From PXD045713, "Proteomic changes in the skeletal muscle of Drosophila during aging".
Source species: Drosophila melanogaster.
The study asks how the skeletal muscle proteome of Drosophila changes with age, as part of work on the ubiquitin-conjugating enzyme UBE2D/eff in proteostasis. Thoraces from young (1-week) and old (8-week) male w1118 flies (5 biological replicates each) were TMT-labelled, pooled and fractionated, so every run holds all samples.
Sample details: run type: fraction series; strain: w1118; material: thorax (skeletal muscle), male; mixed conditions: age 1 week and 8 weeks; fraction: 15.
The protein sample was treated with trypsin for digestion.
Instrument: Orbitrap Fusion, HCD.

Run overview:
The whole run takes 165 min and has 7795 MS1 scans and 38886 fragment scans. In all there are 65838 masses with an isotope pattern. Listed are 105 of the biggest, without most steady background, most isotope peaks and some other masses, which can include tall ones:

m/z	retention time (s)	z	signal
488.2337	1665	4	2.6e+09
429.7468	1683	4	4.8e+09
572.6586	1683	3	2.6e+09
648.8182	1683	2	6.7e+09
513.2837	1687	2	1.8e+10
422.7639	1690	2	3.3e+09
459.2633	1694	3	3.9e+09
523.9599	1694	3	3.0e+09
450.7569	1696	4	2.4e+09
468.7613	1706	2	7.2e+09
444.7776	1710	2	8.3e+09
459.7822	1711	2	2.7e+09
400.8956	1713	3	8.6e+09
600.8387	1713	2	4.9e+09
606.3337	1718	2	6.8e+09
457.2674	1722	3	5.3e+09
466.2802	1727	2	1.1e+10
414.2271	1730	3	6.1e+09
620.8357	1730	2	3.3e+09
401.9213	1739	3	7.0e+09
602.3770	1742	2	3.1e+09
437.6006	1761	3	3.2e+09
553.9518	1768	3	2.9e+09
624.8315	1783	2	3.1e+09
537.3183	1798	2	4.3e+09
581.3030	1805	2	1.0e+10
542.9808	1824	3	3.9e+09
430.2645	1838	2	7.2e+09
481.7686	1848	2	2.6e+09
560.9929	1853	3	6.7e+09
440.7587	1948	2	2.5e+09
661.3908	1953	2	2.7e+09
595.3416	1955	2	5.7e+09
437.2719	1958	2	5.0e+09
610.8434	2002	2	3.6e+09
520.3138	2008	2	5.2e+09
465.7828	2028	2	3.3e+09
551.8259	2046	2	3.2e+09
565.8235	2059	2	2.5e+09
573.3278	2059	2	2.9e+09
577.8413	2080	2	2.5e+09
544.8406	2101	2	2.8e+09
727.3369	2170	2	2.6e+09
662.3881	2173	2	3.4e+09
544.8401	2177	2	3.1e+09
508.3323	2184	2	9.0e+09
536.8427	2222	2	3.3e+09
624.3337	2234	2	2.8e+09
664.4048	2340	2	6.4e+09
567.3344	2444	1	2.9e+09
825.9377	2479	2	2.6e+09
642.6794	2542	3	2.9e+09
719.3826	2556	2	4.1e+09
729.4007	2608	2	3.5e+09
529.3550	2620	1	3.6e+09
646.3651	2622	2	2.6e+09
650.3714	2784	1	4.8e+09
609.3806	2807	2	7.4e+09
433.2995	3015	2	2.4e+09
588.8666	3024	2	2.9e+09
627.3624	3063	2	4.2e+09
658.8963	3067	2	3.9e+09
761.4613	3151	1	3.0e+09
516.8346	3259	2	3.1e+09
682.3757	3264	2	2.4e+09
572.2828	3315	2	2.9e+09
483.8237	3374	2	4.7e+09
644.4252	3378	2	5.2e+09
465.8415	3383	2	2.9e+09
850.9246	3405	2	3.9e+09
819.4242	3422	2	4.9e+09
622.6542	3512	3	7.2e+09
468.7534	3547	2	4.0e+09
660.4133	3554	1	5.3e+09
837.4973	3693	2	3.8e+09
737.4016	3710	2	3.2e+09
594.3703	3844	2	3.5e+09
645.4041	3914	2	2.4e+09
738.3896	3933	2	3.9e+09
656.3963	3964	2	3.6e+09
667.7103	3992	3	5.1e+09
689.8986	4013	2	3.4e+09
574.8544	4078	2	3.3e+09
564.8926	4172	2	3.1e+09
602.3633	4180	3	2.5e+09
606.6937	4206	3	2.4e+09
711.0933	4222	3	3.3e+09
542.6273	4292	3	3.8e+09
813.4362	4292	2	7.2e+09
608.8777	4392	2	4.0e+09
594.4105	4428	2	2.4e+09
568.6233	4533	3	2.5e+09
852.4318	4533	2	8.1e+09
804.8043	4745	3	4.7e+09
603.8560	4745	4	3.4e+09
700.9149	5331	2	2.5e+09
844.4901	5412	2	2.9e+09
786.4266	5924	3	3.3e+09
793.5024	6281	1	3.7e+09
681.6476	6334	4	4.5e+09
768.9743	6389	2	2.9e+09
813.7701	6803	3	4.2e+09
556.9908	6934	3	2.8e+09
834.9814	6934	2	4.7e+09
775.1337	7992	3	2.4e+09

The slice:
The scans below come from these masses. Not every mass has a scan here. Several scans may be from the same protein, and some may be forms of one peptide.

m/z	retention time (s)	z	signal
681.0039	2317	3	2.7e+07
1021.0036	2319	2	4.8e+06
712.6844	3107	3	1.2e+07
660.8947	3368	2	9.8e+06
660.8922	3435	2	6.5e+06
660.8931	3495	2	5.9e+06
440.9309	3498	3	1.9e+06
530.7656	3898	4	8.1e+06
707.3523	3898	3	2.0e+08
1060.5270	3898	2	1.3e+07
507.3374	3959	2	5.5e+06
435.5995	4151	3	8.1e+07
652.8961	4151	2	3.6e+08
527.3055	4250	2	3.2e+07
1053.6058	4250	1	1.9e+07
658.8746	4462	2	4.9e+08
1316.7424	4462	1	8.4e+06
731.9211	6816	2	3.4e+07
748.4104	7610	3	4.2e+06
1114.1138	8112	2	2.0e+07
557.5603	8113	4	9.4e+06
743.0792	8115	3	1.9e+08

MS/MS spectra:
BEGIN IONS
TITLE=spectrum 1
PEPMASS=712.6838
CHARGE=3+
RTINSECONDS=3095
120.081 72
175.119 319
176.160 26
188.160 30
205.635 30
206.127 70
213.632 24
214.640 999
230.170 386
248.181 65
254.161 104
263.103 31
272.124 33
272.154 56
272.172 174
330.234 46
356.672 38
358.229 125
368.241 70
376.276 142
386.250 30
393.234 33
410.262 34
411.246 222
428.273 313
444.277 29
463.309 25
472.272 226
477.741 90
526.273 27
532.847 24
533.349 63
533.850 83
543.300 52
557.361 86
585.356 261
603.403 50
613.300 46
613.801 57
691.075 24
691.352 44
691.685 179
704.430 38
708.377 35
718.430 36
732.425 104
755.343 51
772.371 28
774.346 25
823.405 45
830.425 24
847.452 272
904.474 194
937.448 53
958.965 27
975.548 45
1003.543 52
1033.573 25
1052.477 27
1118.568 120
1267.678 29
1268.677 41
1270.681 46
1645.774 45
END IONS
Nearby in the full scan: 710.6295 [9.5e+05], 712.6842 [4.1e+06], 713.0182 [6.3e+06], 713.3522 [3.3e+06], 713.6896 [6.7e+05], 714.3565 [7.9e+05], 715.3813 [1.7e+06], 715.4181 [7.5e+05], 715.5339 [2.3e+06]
Rank 1: (+229.16)-QNLFDGVDM(+15.99)VNDDPRR [firm]
Source protein: Fatty acid synthase (FASN1, B7Z001)
Peaks accounted for:
120.081 imm. F
175.119 y1
206.127 y3-17^2
214.640 y3^2
230.170 whole tag
254.161 int PR
263.103 int FD
272.124 int DGV
272.154 y4^2
330.234 a1
358.229 b1
410.262 y3-18
411.246 y3-17
428.273 y3
444.277 a2
472.272 b2
526.273 y4-17
543.300 y4
557.361 a3
585.356 b3
691.352 parent-64^3
704.430 a4
732.425 b4
755.343 y6-17
772.371 y6
830.425 b5-17
847.452 b5
904.474 b6
975.548 a7
1003.543 b7
1118.568 b8
Probable second peptide in the scan: (+229.16)-YSLDDNIK(+229.16) (2+, m/z 713.40): y1 376.276, y3 603.403, b4 708.377, y4 718.430, b5 823.405, b6 937.448, y7 1033.573

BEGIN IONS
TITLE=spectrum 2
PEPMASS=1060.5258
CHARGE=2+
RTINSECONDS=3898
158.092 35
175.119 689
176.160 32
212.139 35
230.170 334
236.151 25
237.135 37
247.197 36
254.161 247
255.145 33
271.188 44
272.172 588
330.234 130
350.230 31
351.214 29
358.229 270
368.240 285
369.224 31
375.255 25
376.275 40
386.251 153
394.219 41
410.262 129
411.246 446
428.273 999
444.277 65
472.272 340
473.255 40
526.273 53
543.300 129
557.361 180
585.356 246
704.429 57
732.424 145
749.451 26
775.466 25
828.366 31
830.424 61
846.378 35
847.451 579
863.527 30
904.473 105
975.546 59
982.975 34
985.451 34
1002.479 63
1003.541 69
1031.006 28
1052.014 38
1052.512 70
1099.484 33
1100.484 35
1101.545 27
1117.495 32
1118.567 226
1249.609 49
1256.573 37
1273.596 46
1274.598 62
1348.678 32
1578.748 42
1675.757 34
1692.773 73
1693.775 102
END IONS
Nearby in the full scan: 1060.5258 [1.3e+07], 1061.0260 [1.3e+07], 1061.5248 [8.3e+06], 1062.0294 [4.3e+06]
Against scan 1, the neutral mass is about 15.99 Da lighter. Recurring here: scan 1's b4, b5, b6, b7, b8, y1, y3 and y4.
Rank 1: (+229.16)-QNLFDGVDMVNDDPRR [firm]
Source protein: Fatty acid synthase (FASN1, B7Z001)
Peaks accounted for:
158.092 y1-17
175.119 y1
230.170 whole tag
254.161 int PR
330.234 a1
358.229 b1
410.262 y3-18
411.246 y3-17
428.273 y3
444.277 a2
472.272 b2
526.273 y4-17
543.300 y4
557.361 a3
585.356 b3
704.429 a4
732.424 b4
830.424 b5-17
847.451 b5
904.473 b6
975.546 a7
985.451 y8-17
1002.479 y8
1003.541 b7
1052.014 parent-17^2
1052.512 parent-17^2 iso1
1100.484 y9-17
1101.545 b8-17
1117.495 y9
1118.567 b8
1249.609 b9
1256.573 y11-17
1273.596 y11
1274.598 y11 iso1
1348.678 b10
1675.757 b13-17
1692.773 b13
1693.775 b13 iso1

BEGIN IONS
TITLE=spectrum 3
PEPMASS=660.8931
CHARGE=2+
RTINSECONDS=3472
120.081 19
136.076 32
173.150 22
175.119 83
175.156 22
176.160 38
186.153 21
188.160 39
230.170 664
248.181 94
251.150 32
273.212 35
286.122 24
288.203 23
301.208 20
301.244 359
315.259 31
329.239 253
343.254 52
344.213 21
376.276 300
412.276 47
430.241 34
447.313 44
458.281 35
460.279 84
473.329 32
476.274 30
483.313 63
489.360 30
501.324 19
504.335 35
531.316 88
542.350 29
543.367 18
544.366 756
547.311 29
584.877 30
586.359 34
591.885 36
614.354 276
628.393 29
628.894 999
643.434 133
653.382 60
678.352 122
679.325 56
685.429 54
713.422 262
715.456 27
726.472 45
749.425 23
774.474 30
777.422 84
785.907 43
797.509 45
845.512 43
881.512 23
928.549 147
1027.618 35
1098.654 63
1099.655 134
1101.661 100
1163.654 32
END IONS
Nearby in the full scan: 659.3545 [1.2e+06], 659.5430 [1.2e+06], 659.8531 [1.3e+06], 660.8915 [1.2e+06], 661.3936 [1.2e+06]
Rank 1: (+229.16)-VM(+15.99)AMVPAK(+229.16) [firm]
Source protein: Fatty acid synthase (FASN1, B7Z001)
Peaks accounted for:
230.170 whole tag
301.244 a1
329.239 b1
376.276 y1
412.276 b2-64
447.313 y2
476.274 b2
483.313 b3-64
544.366 y3
547.311 b3
614.354 b4-64
628.894 parent-64^2
643.434 y4
678.352 b4
713.422 b5-64
749.425 a5
774.474 y5
777.422 b5
845.512 y6
881.512 b7-64
928.549 y7-64

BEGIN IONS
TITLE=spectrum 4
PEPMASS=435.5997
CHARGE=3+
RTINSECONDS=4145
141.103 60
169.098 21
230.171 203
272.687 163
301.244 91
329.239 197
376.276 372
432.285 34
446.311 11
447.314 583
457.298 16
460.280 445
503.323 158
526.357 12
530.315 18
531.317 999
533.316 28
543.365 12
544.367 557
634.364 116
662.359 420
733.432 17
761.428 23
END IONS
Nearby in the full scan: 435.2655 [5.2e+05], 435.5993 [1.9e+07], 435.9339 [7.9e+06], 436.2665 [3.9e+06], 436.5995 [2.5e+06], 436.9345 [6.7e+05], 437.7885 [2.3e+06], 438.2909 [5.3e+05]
Compared with scan 3, this peptide measures about 15.99 Da lighter. Shared peaks include scan 3's b1, y1, y2 and y3. Shifted by that mass: scan 3's b2 to 460.280, b3 to 531.317, b4 to 662.359, b5 to 761.428.
Rank 1: (+229.16)-VMAMVPAK(+229.16) [firm]
Source protein: Fatty acid synthase (FASN1, B7Z001)
Peaks accounted for:
141.103 int PA-28
169.098 int PA
230.171 whole tag
272.687 y3^2
301.244 a1
329.239 b1
376.276 y1
432.285 a2
447.314 y2
460.280 b2
503.323 a3
526.357 y3-18
531.317 b3
544.367 y3
634.364 a4
662.359 b4
733.432 a5
761.428 b5

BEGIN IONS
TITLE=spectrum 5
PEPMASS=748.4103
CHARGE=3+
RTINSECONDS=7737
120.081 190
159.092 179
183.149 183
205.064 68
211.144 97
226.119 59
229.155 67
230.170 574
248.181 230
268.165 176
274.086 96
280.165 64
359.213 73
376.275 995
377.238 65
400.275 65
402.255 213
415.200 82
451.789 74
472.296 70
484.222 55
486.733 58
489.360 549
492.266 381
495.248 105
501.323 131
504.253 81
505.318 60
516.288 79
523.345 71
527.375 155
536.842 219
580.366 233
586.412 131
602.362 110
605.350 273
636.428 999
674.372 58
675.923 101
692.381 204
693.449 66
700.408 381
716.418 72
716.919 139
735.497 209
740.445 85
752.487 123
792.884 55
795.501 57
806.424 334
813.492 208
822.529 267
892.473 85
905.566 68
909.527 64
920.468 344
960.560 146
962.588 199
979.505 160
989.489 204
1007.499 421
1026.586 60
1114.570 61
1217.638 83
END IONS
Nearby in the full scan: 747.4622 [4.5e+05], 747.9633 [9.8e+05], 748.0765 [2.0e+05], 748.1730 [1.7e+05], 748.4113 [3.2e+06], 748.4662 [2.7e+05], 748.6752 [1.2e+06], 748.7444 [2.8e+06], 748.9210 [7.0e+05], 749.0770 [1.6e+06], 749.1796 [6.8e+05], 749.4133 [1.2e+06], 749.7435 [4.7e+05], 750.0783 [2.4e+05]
Rank 1: (+229.16)-FDLSNNSPLGM(+15.99)SVFLK(+229.16) [firm]
Source protein: Fatty acid synthase (FASN1, B7Z001)
Peaks accounted for:
120.081 imm. F
183.149 int PL-28
205.064 int GM(+15.99)
211.144 int PL
230.170 whole tag
268.165 int PLG
376.275 y1
377.238 b1
415.200 int PLGM(+15.99)
489.360 y2
492.266 b2
605.350 b3
636.428 y3
674.372 b4-18
692.381 b4
735.497 y4
806.424 b5
822.529 y5
892.473 a6
905.566 y6-64
920.468 b6
962.588 y7-64
979.505 a7
989.489 b7-18
1007.499 b7
1026.586 y7
1217.638 b9

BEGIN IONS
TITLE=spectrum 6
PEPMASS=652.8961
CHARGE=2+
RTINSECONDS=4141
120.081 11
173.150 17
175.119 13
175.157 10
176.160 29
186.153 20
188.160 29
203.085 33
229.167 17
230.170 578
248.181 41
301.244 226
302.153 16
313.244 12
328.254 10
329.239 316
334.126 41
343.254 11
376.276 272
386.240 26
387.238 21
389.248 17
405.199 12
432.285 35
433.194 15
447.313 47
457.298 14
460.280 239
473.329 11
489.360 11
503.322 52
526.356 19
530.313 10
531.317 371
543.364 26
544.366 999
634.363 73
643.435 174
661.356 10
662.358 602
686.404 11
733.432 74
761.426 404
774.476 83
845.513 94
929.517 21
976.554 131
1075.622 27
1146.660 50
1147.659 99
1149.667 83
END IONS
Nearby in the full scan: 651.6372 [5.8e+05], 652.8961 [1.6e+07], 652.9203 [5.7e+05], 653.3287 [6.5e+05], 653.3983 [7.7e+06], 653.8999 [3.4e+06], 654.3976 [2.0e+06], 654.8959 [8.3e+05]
The same neutral mass as scan 4, at another charge and at about the same time. Recurring here: scan 4's b1, b2, b3, b4, b5, y1, y2 and y3.
Rank 1: (+229.16)-VMAMVPAK(+229.16) [firm]
Source protein: Fatty acid synthase (FASN1, B7Z001)
Peaks accounted for:
203.085 int MA
230.170 whole tag
301.244 a1
302.153 int AMV
329.239 b1
334.126 int MAM
376.276 y1
432.285 a2
433.194 int MAMV
447.313 y2
460.280 b2
503.322 a3
526.356 y3-18
531.317 b3
544.366 y3
634.363 a4
643.435 y4
662.358 b4
733.432 a5
761.426 b5
774.476 y5
845.513 y6
929.517 b7
976.554 y7

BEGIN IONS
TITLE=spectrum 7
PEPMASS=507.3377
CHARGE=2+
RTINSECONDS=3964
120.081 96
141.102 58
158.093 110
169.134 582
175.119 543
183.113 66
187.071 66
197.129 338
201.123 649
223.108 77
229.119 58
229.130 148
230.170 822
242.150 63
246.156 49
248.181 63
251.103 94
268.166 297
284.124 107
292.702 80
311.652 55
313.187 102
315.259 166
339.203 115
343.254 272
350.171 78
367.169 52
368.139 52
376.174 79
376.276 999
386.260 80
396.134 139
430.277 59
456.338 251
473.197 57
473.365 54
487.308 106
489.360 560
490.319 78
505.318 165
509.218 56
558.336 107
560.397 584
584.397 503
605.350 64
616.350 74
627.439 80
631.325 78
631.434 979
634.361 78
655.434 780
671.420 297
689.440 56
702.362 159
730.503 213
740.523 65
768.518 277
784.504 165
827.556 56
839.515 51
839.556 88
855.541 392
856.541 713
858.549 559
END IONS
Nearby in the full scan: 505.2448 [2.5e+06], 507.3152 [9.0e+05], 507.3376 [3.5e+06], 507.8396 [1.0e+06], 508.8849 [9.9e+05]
Rank 1: (+229.16)-LLQAIAR [firm]
Source protein: Kazachoc, isoform G (kcc, A0A0B4LGD3)
Peaks accounted for:
158.093 y1-17
175.119 y1
229.130 y2-17
230.170 whole tag
246.156 y2
313.187 int LQA
315.259 a1
343.254 b1
430.277 y4
456.338 b2
558.336 y5
584.397 b3
627.439 a4
655.434 b4
671.420 y6
740.523 a5
768.518 b5
839.556 b6

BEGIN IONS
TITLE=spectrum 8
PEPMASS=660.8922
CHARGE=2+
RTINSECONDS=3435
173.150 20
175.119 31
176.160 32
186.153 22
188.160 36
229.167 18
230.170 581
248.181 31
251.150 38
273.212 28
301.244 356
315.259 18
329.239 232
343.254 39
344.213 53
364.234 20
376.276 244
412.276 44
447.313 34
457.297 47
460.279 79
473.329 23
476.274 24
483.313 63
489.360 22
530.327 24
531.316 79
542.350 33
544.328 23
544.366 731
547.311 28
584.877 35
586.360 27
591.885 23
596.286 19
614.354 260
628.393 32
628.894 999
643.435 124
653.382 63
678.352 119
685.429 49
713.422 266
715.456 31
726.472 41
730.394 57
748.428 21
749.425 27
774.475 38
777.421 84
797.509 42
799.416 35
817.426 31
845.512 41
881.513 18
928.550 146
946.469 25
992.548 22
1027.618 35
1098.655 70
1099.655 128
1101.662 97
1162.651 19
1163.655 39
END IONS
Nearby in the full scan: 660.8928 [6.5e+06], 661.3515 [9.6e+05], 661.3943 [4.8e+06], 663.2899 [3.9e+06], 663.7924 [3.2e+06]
The same precursor as scan 3. Shared peaks include scan 3's b4, b5, y1, y2, y3, y4, y5 and y6.
Rank 1: (+229.16)-VM(+15.99)AMVPAK(+229.16) [firm]
Source protein: Fatty acid synthase (FASN1, B7Z001)
Peaks accounted for:
230.170 whole tag
301.244 a1
329.239 b1
376.276 y1
412.276 b2-64
447.313 y2
476.274 b2
483.313 b3-64
544.366 y3
547.311 b3
614.354 b4-64
628.894 parent-64^2
643.435 y4
678.352 b4
713.422 b5-64
749.425 a5
774.475 y5
777.421 b5
845.512 y6
881.513 b7-64
928.550 y7-64
992.548 y7

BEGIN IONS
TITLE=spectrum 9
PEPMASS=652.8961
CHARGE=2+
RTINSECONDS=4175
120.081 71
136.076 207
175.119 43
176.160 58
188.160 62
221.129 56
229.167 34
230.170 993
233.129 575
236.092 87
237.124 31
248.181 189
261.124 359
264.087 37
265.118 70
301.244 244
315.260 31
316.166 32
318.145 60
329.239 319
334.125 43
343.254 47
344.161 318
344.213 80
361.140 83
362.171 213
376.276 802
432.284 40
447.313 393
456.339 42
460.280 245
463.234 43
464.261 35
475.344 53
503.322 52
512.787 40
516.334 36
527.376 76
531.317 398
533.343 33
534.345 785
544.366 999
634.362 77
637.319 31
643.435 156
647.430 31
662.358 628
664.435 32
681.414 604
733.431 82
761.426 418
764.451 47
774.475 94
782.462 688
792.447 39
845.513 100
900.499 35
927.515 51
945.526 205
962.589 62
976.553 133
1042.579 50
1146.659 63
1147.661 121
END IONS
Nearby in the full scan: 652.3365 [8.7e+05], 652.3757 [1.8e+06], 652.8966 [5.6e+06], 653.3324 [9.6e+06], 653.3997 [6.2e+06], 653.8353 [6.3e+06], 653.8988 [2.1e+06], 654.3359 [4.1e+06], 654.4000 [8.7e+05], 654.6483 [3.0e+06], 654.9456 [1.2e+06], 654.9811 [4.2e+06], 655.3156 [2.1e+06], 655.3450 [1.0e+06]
Same precursor as scan 6. Recurring here: scan 6's b5, y1, y2, y3, y4, y5, y6 and y7.
Rank 1: (+229.16)-VMAMVPAK(+229.16) [firm]
Source protein: Fatty acid synthase (FASN1, B7Z001)
Peaks accounted for:
230.170 whole tag
301.244 a1
329.239 b1
334.125 int MAM
376.276 y1
432.284 a2
447.313 y2
460.280 b2
503.322 a3
531.317 b3
544.366 y3
634.362 a4
643.435 y4
662.358 b4
733.431 a5
761.426 b5
774.475 y5
845.513 y6
976.553 y7

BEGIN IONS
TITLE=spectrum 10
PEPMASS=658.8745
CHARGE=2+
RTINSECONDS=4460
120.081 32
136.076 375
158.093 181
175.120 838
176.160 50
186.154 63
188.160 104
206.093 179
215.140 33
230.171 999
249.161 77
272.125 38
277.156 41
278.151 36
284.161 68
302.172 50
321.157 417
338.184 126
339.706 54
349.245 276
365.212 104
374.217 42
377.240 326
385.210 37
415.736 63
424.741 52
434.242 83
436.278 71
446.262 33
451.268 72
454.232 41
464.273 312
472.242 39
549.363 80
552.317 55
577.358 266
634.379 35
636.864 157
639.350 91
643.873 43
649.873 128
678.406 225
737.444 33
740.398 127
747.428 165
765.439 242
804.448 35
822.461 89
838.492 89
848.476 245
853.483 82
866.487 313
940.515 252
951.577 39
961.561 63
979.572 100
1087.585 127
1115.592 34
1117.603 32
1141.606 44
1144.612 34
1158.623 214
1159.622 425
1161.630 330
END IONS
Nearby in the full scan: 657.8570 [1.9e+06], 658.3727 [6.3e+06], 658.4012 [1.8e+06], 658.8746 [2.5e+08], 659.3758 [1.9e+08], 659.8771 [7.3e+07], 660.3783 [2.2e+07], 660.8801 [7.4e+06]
Rank 1: (+229.16)-FSLTSTLYR [firm]
Source protein: Fatty acid synthase (FASN1, B7Z001)
Peaks accounted for:
120.081 imm. F
136.076 imm. Y
158.093 y1-17
175.120 y1
215.140 int LT
230.171 whole tag
249.161 int LY-28
277.156 int LY
284.161 int SLT-18
302.172 int SLT
321.157 y2-17
338.184 y2
349.245 a1
377.240 b1
434.242 y3-17
436.278 a2
446.262 b2-18
451.268 y3
464.273 b2
549.363 a3
552.317 y4
577.358 b3
639.350 y5
649.873 parent-18^2
678.406 b4
737.444 a5
740.398 y6
747.428 b5-18
765.439 b5
838.492 a6
848.476 b6-18
853.483 y7
866.487 b6
940.515 y8
951.577 a7
961.561 b7-18
979.572 b7

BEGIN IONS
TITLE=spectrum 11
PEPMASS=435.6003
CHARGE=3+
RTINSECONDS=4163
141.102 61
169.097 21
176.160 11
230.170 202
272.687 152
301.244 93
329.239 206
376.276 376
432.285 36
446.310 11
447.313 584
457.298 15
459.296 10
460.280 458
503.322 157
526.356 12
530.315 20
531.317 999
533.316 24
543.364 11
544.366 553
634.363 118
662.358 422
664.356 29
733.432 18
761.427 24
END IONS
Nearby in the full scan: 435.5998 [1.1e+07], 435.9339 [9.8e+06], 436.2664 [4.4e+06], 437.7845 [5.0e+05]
The same neutral mass as scan 6, in a different charge state and at about the same time. The peaks in common include that scan's b1, b2, b3, b4, b5, y1, y2 and y3.
Rank 1: (+229.16)-VMAMVPAK(+229.16) [firm]
Source protein: Fatty acid synthase (FASN1, B7Z001)
Peaks accounted for:
141.102 int PA-28
169.097 int PA
230.170 whole tag
272.687 y3^2
301.244 a1
329.239 b1
376.276 y1
432.285 a2
447.313 y2
460.280 b2
503.322 a3
526.356 y3-18
531.317 b3
544.366 y3
634.363 a4
662.358 b4
733.432 a5
761.427 b5

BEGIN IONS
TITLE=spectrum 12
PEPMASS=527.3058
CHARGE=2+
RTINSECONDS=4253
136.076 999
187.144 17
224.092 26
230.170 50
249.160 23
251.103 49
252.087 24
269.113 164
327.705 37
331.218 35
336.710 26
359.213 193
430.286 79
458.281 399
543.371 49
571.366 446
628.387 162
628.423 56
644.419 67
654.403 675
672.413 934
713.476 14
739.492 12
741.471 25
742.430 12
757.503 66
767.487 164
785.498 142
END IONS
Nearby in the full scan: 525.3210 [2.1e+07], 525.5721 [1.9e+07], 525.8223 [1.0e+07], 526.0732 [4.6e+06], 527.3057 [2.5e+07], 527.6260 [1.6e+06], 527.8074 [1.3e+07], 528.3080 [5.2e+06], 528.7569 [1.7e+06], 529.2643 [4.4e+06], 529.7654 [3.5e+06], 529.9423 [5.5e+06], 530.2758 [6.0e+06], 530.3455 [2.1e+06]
Rank 1: (+229.16)-EVITIYS [good]
Source protein: Kazachoc, isoform G (kcc, A0A0B4LGD3)
Peaks accounted for:
136.076 imm. Y
230.170 whole tag
251.103 y2-18
269.113 y2
331.218 a1
359.213 b1
430.286 a2
458.281 b2
543.371 a3
571.366 b3
644.419 a4
654.403 b4-18
672.413 b4
757.503 a5
767.487 b5-18
785.498 b5

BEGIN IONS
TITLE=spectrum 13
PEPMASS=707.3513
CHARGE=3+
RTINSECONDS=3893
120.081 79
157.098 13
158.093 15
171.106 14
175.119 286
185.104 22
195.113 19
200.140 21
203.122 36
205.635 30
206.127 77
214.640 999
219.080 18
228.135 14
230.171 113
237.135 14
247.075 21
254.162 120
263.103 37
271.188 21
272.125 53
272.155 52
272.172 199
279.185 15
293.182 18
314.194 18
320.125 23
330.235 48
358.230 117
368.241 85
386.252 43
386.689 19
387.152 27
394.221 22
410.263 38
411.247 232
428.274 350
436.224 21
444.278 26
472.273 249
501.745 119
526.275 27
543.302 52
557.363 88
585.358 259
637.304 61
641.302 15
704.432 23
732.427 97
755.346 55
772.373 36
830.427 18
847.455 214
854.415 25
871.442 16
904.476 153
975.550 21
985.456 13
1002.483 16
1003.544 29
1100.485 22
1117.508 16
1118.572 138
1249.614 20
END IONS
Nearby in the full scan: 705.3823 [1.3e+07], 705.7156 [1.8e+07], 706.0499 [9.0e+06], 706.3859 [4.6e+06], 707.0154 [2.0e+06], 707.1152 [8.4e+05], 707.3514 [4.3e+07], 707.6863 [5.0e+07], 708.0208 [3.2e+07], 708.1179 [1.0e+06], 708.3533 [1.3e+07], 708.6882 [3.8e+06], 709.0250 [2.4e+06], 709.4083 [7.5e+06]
Same neutral mass as scan 2, at another charge and at about the same time. Shared peaks include that scan's b7, b8, b9, y1, y3, y4, y8 and y9.
Rank 1: (+229.16)-QNLFDGVDMVNDDPRR [firm]
Source protein: Fatty acid synthase (FASN1, B7Z001)
Peaks accounted for:
120.081 imm. F
157.098 int GV
158.093 y1-17
175.119 y1
200.140 int NL-28
206.127 y3-17^2
214.640 y3^2
219.080 int DM-28
228.135 int NL
230.171 whole tag
247.075 int DM
254.162 int PR
263.103 int FD
272.125 int DGV
272.155 y4^2
314.194 y2-17
320.125 int FDG
330.235 a1
358.230 b1
386.689 y6^2
387.152 int DGVD
410.263 y3-18
411.247 y3-17
428.274 y3
436.224 y7^2
444.278 a2
472.273 b2
501.745 y8^2
526.275 y4-17
543.302 y4
557.363 a3
585.358 b3
637.304 y11^2
641.302 y5-17
704.432 a4
732.427 b4
755.346 y6-17
772.373 y6
830.427 b5-17
847.455 b5
854.415 y7-17
871.442 y7
904.476 b6
975.550 a7
985.456 y8-17
1002.483 y8
1003.544 b7
1100.485 y9-17
1117.508 y9
1118.572 b8
1249.614 b9

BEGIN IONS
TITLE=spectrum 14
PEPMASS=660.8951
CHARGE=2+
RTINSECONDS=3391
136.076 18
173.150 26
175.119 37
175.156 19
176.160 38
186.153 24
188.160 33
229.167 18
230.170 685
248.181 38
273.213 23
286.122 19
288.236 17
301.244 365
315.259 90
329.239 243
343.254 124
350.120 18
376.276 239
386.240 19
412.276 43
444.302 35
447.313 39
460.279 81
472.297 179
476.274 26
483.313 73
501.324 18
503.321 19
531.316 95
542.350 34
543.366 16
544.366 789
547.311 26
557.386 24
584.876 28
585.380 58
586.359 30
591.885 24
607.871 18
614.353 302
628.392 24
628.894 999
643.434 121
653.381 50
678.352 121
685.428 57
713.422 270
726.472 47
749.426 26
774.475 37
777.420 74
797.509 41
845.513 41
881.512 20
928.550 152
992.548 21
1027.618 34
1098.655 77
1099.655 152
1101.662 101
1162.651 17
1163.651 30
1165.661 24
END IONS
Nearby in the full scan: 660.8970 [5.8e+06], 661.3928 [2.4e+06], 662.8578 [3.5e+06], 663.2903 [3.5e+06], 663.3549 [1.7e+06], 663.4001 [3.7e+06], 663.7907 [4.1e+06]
The same precursor as scan 3. Recurring here: scan 3's b4, b5, y1, y2, y3, y4, y5 and y6.
Rank 1: (+229.16)-VM(+15.99)AMVPAK(+229.16) [firm]
Source protein: Fatty acid synthase (FASN1, B7Z001)
Peaks accounted for:
230.170 whole tag
301.244 a1
329.239 b1
350.120 int M(+15.99)AM
376.276 y1
412.276 b2-64
447.313 y2
476.274 b2
483.313 b3-64
544.366 y3
547.311 b3
614.353 b4-64
628.894 parent-64^2
643.434 y4
678.352 b4
713.422 b5-64
749.426 a5
774.475 y5
777.420 b5
845.513 y6
881.512 b7-64
928.550 y7-64
992.548 y7

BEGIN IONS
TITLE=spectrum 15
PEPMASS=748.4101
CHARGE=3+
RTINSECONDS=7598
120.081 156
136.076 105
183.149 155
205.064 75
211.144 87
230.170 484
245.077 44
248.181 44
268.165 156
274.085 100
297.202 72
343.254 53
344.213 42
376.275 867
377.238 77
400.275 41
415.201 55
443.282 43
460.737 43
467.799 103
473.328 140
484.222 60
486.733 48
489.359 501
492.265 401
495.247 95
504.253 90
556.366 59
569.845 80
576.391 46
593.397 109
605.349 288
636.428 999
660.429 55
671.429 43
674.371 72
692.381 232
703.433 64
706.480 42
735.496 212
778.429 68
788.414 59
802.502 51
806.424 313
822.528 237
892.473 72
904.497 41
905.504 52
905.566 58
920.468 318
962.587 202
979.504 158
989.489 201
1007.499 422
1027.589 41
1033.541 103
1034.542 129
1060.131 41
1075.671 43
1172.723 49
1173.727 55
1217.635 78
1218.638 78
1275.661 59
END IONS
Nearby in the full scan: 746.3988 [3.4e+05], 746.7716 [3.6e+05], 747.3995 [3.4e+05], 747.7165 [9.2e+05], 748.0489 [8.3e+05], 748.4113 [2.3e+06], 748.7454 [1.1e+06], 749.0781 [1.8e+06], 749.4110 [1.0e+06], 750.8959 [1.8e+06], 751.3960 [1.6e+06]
Same precursor as scan 5, but 2 min earlier. Shared peaks include scan 5's b6, b7, b9, y1, y2, y3, y4 and y5.
Rank 1: (+229.16)-FDLSNNSPLGM(+15.99)SVFLK(+229.16) [firm]
Source protein: Fatty acid synthase (FASN1, B7Z001)
Peaks accounted for:
120.081 imm. F
183.149 int PL-28
205.064 int GM(+15.99)
211.144 int PL
230.170 whole tag
268.165 int PLG
376.275 y1
377.238 b1
415.201 int PLGM(+15.99)
489.359 y2
492.265 b2
605.349 b3
636.428 y3
674.371 b4-18
692.381 b4
735.496 y4
778.429 a5
788.414 b5-18
806.424 b5
822.528 y5
892.473 a6
905.566 y6-64
920.468 b6
962.587 y7-64
979.504 a7
989.489 b7-18
1007.499 b7
1075.671 y8-64
1172.723 y9-64
1173.727 y9-64 iso1
1217.635 b9
1218.638 b9 iso1

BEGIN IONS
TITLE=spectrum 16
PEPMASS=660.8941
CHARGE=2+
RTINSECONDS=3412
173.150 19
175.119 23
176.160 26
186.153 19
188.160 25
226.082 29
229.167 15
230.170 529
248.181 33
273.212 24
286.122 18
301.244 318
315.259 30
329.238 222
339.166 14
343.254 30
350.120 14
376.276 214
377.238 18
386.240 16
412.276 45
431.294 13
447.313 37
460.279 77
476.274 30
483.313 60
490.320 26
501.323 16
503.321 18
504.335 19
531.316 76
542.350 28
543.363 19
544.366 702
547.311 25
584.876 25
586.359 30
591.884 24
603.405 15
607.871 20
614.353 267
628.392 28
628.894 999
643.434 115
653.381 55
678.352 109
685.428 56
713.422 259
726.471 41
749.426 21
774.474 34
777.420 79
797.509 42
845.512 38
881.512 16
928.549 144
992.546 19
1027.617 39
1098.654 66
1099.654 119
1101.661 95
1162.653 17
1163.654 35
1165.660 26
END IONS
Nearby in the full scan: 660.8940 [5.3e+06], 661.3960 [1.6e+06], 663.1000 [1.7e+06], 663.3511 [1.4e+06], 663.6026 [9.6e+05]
The same precursor as scan 3. Shared peaks include scan 3's b4, b5, y1, y2, y3, y4, y5 and y6.
Rank 1: (+229.16)-VM(+15.99)AMVPAK(+229.16) [good]
Source protein: Fatty acid synthase (FASN1, B7Z001)
Peaks accounted for:
230.170 whole tag
301.244 a1
329.238 b1
350.120 int M(+15.99)AM
376.276 y1
412.276 b2-64
447.313 y2
476.274 b2
483.313 b3-64
544.366 y3
547.311 b3
614.353 b4-64
628.894 parent-64^2
643.434 y4
678.352 b4
713.422 b5-64
749.426 a5
774.474 y5
777.420 b5
845.512 y6
881.512 b7-64
928.549 y7-64
992.546 y7

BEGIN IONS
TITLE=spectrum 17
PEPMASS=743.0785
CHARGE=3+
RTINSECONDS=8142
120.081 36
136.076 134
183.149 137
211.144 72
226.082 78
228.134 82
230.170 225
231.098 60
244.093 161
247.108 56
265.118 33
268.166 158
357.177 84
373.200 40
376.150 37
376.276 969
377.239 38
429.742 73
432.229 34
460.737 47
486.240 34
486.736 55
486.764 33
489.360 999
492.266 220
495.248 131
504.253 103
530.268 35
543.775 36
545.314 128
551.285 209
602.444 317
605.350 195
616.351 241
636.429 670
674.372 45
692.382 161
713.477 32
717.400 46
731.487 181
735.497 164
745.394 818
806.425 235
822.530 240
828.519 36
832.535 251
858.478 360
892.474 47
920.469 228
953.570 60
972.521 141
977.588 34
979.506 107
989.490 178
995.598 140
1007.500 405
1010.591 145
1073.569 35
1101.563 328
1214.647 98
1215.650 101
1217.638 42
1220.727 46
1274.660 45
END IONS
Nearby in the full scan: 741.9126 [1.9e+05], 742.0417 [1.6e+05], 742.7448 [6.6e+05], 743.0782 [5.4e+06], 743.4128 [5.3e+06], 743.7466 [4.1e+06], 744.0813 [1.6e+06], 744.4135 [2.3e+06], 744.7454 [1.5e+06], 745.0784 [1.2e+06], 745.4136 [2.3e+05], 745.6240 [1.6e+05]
Compared with scan 15, the neutral mass is about 15.99 Da lighter. The peaks in common include scan 15's b6, b7, b9, y1, y2, y3, y4 and y5.
Rank 1: (+229.16)-FDLSNNSPLGMSVFLK(+229.16) [firm]
Source protein: Fatty acid synthase (FASN1, B7Z001)
Peaks accounted for:
120.081 imm. F
183.149 int PL-28
211.144 int PL
230.170 whole tag
268.166 int PLG
376.276 y1
377.239 b1
486.240 int PLGMS
489.360 y2
492.266 b2
605.350 b3
636.429 y3
674.372 b4-18
692.382 b4
735.497 y4
806.425 b5
822.530 y5
892.474 a6
920.469 b6
953.570 y6
979.506 a7
989.490 b7-18
1007.500 b7
1010.591 y7
1217.638 b9
1220.727 y9
1274.660 b10

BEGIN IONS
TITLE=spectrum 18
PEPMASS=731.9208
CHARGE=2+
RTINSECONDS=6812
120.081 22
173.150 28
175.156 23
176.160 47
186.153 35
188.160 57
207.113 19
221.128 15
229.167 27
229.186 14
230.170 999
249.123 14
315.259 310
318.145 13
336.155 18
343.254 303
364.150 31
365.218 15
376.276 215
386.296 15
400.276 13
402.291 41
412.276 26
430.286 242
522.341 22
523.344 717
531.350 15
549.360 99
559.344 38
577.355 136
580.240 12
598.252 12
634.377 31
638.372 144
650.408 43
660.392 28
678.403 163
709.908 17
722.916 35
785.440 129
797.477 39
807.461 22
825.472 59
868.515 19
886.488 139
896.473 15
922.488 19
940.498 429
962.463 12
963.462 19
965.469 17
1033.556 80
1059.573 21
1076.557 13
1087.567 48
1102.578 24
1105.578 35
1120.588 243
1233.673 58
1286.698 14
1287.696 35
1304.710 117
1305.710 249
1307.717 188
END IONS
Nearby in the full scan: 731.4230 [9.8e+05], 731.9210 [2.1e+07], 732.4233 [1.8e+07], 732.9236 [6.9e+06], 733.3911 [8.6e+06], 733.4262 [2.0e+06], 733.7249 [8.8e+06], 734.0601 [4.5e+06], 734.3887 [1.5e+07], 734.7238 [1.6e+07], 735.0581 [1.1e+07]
Rank 1: (+229.16)-ISFTFDFK(+229.16) [firm]
Source protein: Fatty acid synthase (FASN1, B7Z001)
Peaks accounted for:
120.081 imm. F
221.128 int FT-28
230.170 whole tag
249.123 int FT
315.259 a1
318.145 int SFT-18
336.155 int SFT
343.254 b1
364.150 int TFD
376.276 y1
402.291 a2
412.276 b2-18
430.286 b2
523.344 y2
549.360 a3
559.344 b3-18
577.355 b3
638.372 y3
650.408 a4
660.392 b4-18
678.403 b4
722.916 parent-18^2
785.440 y4
797.477 a5
807.461 b5-18
825.472 b5
886.488 y5
922.488 b6-18
940.498 b6
1033.556 y6
1059.573 a7
1087.567 b7
1102.578 y7-18
1120.588 y7

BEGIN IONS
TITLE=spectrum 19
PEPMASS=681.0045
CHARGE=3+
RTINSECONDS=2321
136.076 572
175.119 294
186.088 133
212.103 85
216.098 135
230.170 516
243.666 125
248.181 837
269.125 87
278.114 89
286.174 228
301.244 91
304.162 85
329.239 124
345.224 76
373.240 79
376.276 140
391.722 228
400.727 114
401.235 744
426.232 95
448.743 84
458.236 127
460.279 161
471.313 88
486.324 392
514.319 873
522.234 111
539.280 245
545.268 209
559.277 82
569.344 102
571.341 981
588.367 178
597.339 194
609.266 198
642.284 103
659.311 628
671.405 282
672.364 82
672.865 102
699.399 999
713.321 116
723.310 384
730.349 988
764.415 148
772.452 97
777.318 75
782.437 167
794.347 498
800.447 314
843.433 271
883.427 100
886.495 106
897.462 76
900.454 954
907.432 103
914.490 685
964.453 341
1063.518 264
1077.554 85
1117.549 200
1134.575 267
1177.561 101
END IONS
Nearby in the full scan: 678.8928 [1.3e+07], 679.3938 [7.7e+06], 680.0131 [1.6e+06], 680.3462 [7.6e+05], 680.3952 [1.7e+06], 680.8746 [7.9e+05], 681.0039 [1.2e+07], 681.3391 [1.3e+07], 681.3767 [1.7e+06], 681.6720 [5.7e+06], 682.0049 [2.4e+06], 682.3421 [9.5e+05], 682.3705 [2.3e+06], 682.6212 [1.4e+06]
Rank 1: (+229.16)-GNIGQTNYGLANSAM(+15.99)ER [firm]
Source protein: Fatty acid synthase (FASN1, B7Z001)
Peaks accounted for:
136.076 imm. Y
175.119 y1
186.088 int GQ
216.098 int TN
230.170 whole tag
278.114 int NY
304.162 y2
373.240 a2
401.235 b2
458.236 y4-64
486.324 a3
514.319 b3
522.234 y4
545.268 y5-64
571.341 b4
609.266 y5
659.311 y6-64
671.405 a5
699.399 b5
723.310 y6
730.349 y7-64
772.452 a6
777.318 y7-17
782.437 b6-18
794.347 y7
800.447 b6
843.433 y8-64
886.495 a7
897.462 b7-17
900.454 y9-64
907.432 y8
914.490 b7
964.453 y9
1063.518 y10-64
1077.554 b8
1117.549 b9-17
1134.575 b9
1177.561 y11-64

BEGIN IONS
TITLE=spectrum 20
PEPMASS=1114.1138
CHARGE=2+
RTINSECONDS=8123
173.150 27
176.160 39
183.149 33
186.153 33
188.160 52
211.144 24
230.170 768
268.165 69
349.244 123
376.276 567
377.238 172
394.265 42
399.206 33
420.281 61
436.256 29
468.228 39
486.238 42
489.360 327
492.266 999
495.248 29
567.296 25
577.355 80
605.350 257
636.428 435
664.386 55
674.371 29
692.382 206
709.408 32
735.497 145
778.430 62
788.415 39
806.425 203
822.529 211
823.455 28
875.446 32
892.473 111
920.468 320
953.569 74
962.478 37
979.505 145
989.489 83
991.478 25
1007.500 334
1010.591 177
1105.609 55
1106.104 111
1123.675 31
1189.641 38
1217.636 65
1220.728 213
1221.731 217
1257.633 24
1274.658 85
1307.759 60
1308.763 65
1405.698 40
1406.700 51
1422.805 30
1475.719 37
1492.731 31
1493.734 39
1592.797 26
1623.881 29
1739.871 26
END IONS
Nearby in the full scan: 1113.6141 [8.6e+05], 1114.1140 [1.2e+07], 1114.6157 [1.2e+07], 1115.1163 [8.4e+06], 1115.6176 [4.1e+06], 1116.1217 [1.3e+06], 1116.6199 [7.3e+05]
The same neutral mass as scan 17, in a different charge state and at about the same time. The peaks in common include scan 17's y1, y2, y3, y4, y5, y6, y7 and y9.
Rank 1: (+229.16)-FDLSNNSPLGMSVFLK(+229.16) [firm]
Source protein: Fatty acid synthase (FASN1, B7Z001)
Peaks accounted for:
183.149 int PL-28
211.144 int PL
230.170 whole tag
268.165 int PLG
349.244 a1
376.276 y1
377.238 b1
399.206 int PLGM
486.238 int PLGMS
489.360 y2
492.266 b2
577.355 a3
605.350 b3
636.428 y3
664.386 a4
674.371 b4-18
692.382 b4
735.497 y4
778.430 a5
788.415 b5-18
806.425 b5
822.529 y5
892.473 a6
920.468 b6
953.569 y6
979.505 a7
989.489 b7-18
1007.500 b7
1010.591 y7
1105.609 parent-17^2
1106.104 parent-17^2 iso1
1123.675 y8
1189.641 a9
1217.636 b9
1220.728 y9
1221.731 y9 iso1
1257.633 b10-17
1274.658 b10
1307.759 y10
1308.763 y10 iso1
1405.698 b11
1406.700 b11 iso1
1492.731 b12
1493.734 b12 iso1

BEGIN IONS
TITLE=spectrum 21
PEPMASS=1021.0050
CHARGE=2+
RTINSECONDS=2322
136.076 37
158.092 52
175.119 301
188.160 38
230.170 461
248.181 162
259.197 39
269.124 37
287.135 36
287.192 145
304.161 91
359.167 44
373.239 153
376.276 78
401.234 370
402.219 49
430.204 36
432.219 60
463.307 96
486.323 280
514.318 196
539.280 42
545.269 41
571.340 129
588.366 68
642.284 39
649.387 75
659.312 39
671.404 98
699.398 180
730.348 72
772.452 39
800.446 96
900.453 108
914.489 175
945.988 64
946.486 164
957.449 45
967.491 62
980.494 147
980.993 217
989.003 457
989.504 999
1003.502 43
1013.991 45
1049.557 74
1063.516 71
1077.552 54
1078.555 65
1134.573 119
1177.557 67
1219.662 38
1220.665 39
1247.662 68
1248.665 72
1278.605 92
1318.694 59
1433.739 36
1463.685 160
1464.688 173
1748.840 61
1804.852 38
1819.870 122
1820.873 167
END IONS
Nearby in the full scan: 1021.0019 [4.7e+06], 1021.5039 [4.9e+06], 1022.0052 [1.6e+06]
The same neutral mass as scan 19, in a different charge state and at about the same time. Shared peaks include that scan's b4, b5, b6, b7, b8, b9, y1 and y2.
Rank 1: (+229.16)-GNIGQTNYGLANSAM(+15.99)ER [firm]
Source protein: Fatty acid synthase (FASN1, B7Z001)
Peaks accounted for:
136.076 imm. Y
158.092 y1-17
175.119 y1
230.170 whole tag
259.197 a1
287.135 y2-17
287.192 b1
304.161 y2
373.239 a2
401.234 b2
486.323 a3
514.318 b3
545.269 y5-64
571.340 b4
659.312 y6-64
671.404 a5
699.398 b5
730.348 y7-64
772.452 a6
800.446 b6
900.453 y9-64
914.489 b7
989.003 parent-64^2
989.504 parent-64^2 iso1
1049.557 a8
1063.516 y10-64
1077.552 b8
1078.555 b8 iso1
1134.573 b9
1177.557 y11-64
1219.662 a10
1220.665 a10 iso1
1247.662 b10
1248.665 b10 iso1
1278.605 y12-64
1318.694 b11
1463.685 y14-64
1464.688 y14-64 iso1

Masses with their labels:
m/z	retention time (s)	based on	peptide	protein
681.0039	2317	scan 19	(+229.16)-GNIGQTNYGLANSAM(+15.99)ER	FASN1
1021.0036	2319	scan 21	(+229.16)-GNIGQTNYGLANSAM(+15.99)ER	FASN1
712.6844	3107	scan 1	(+229.16)-QNLFDGVDM(+15.99)VNDDPRR	FASN1
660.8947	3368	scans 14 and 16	(+229.16)-VM(+15.99)AMVPAK(+229.16)	FASN1
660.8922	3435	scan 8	(+229.16)-VM(+15.99)AMVPAK(+229.16)	FASN1
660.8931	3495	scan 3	(+229.16)-VM(+15.99)AMVPAK(+229.16)	FASN1
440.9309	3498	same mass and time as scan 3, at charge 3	(+229.16)-VM(+15.99)AMVPAK(+229.16)	FASN1
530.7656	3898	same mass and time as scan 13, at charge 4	(+229.16)-QNLFDGVDMVNDDPRR	FASN1
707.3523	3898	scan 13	(+229.16)-QNLFDGVDMVNDDPRR	FASN1
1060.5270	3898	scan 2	(+229.16)-QNLFDGVDMVNDDPRR	FASN1
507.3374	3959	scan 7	(+229.16)-LLQAIAR	kcc
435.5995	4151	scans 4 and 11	(+229.16)-VMAMVPAK(+229.16)	FASN1
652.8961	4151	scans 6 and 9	(+229.16)-VMAMVPAK(+229.16)	FASN1
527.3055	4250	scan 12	(+229.16)-EVITIYS	kcc
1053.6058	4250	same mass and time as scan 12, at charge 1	(+229.16)-EVITIYS	kcc
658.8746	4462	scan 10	(+229.16)-FSLTSTLYR	FASN1
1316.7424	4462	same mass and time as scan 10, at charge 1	(+229.16)-FSLTSTLYR	FASN1
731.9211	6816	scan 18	(+229.16)-ISFTFDFK(+229.16)	FASN1
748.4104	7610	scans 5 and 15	(+229.16)-FDLSNNSPLGM(+15.99)SVFLK(+229.16)	FASN1
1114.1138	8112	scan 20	(+229.16)-FDLSNNSPLGMSVFLK(+229.16)	FASN1
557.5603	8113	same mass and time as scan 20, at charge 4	(+229.16)-FDLSNNSPLGMSVFLK(+229.16)	FASN1
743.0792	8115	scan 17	(+229.16)-FDLSNNSPLGMSVFLK(+229.16)	FASN1

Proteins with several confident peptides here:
- Scans 1, 2, 3, 4, 5, 6, 8, 9, 10, 11, 13, 14, 15, 16, 17, 18, 19, 20 and 21: 6 peptides of Fatty acid synthase (FASN1, B7Z001). These scans cover residues 162-177, 284-291, 1514-1522, 1642-1649, 1801-1816 and 2056-2072 of its 2540 residues.
- Scans 7 and 12: 2 peptides of Kazachoc, isoform G (kcc, A0A0B4LGD3). These scans cover residues 489-495 and 1071-1077 of its 1077 residues.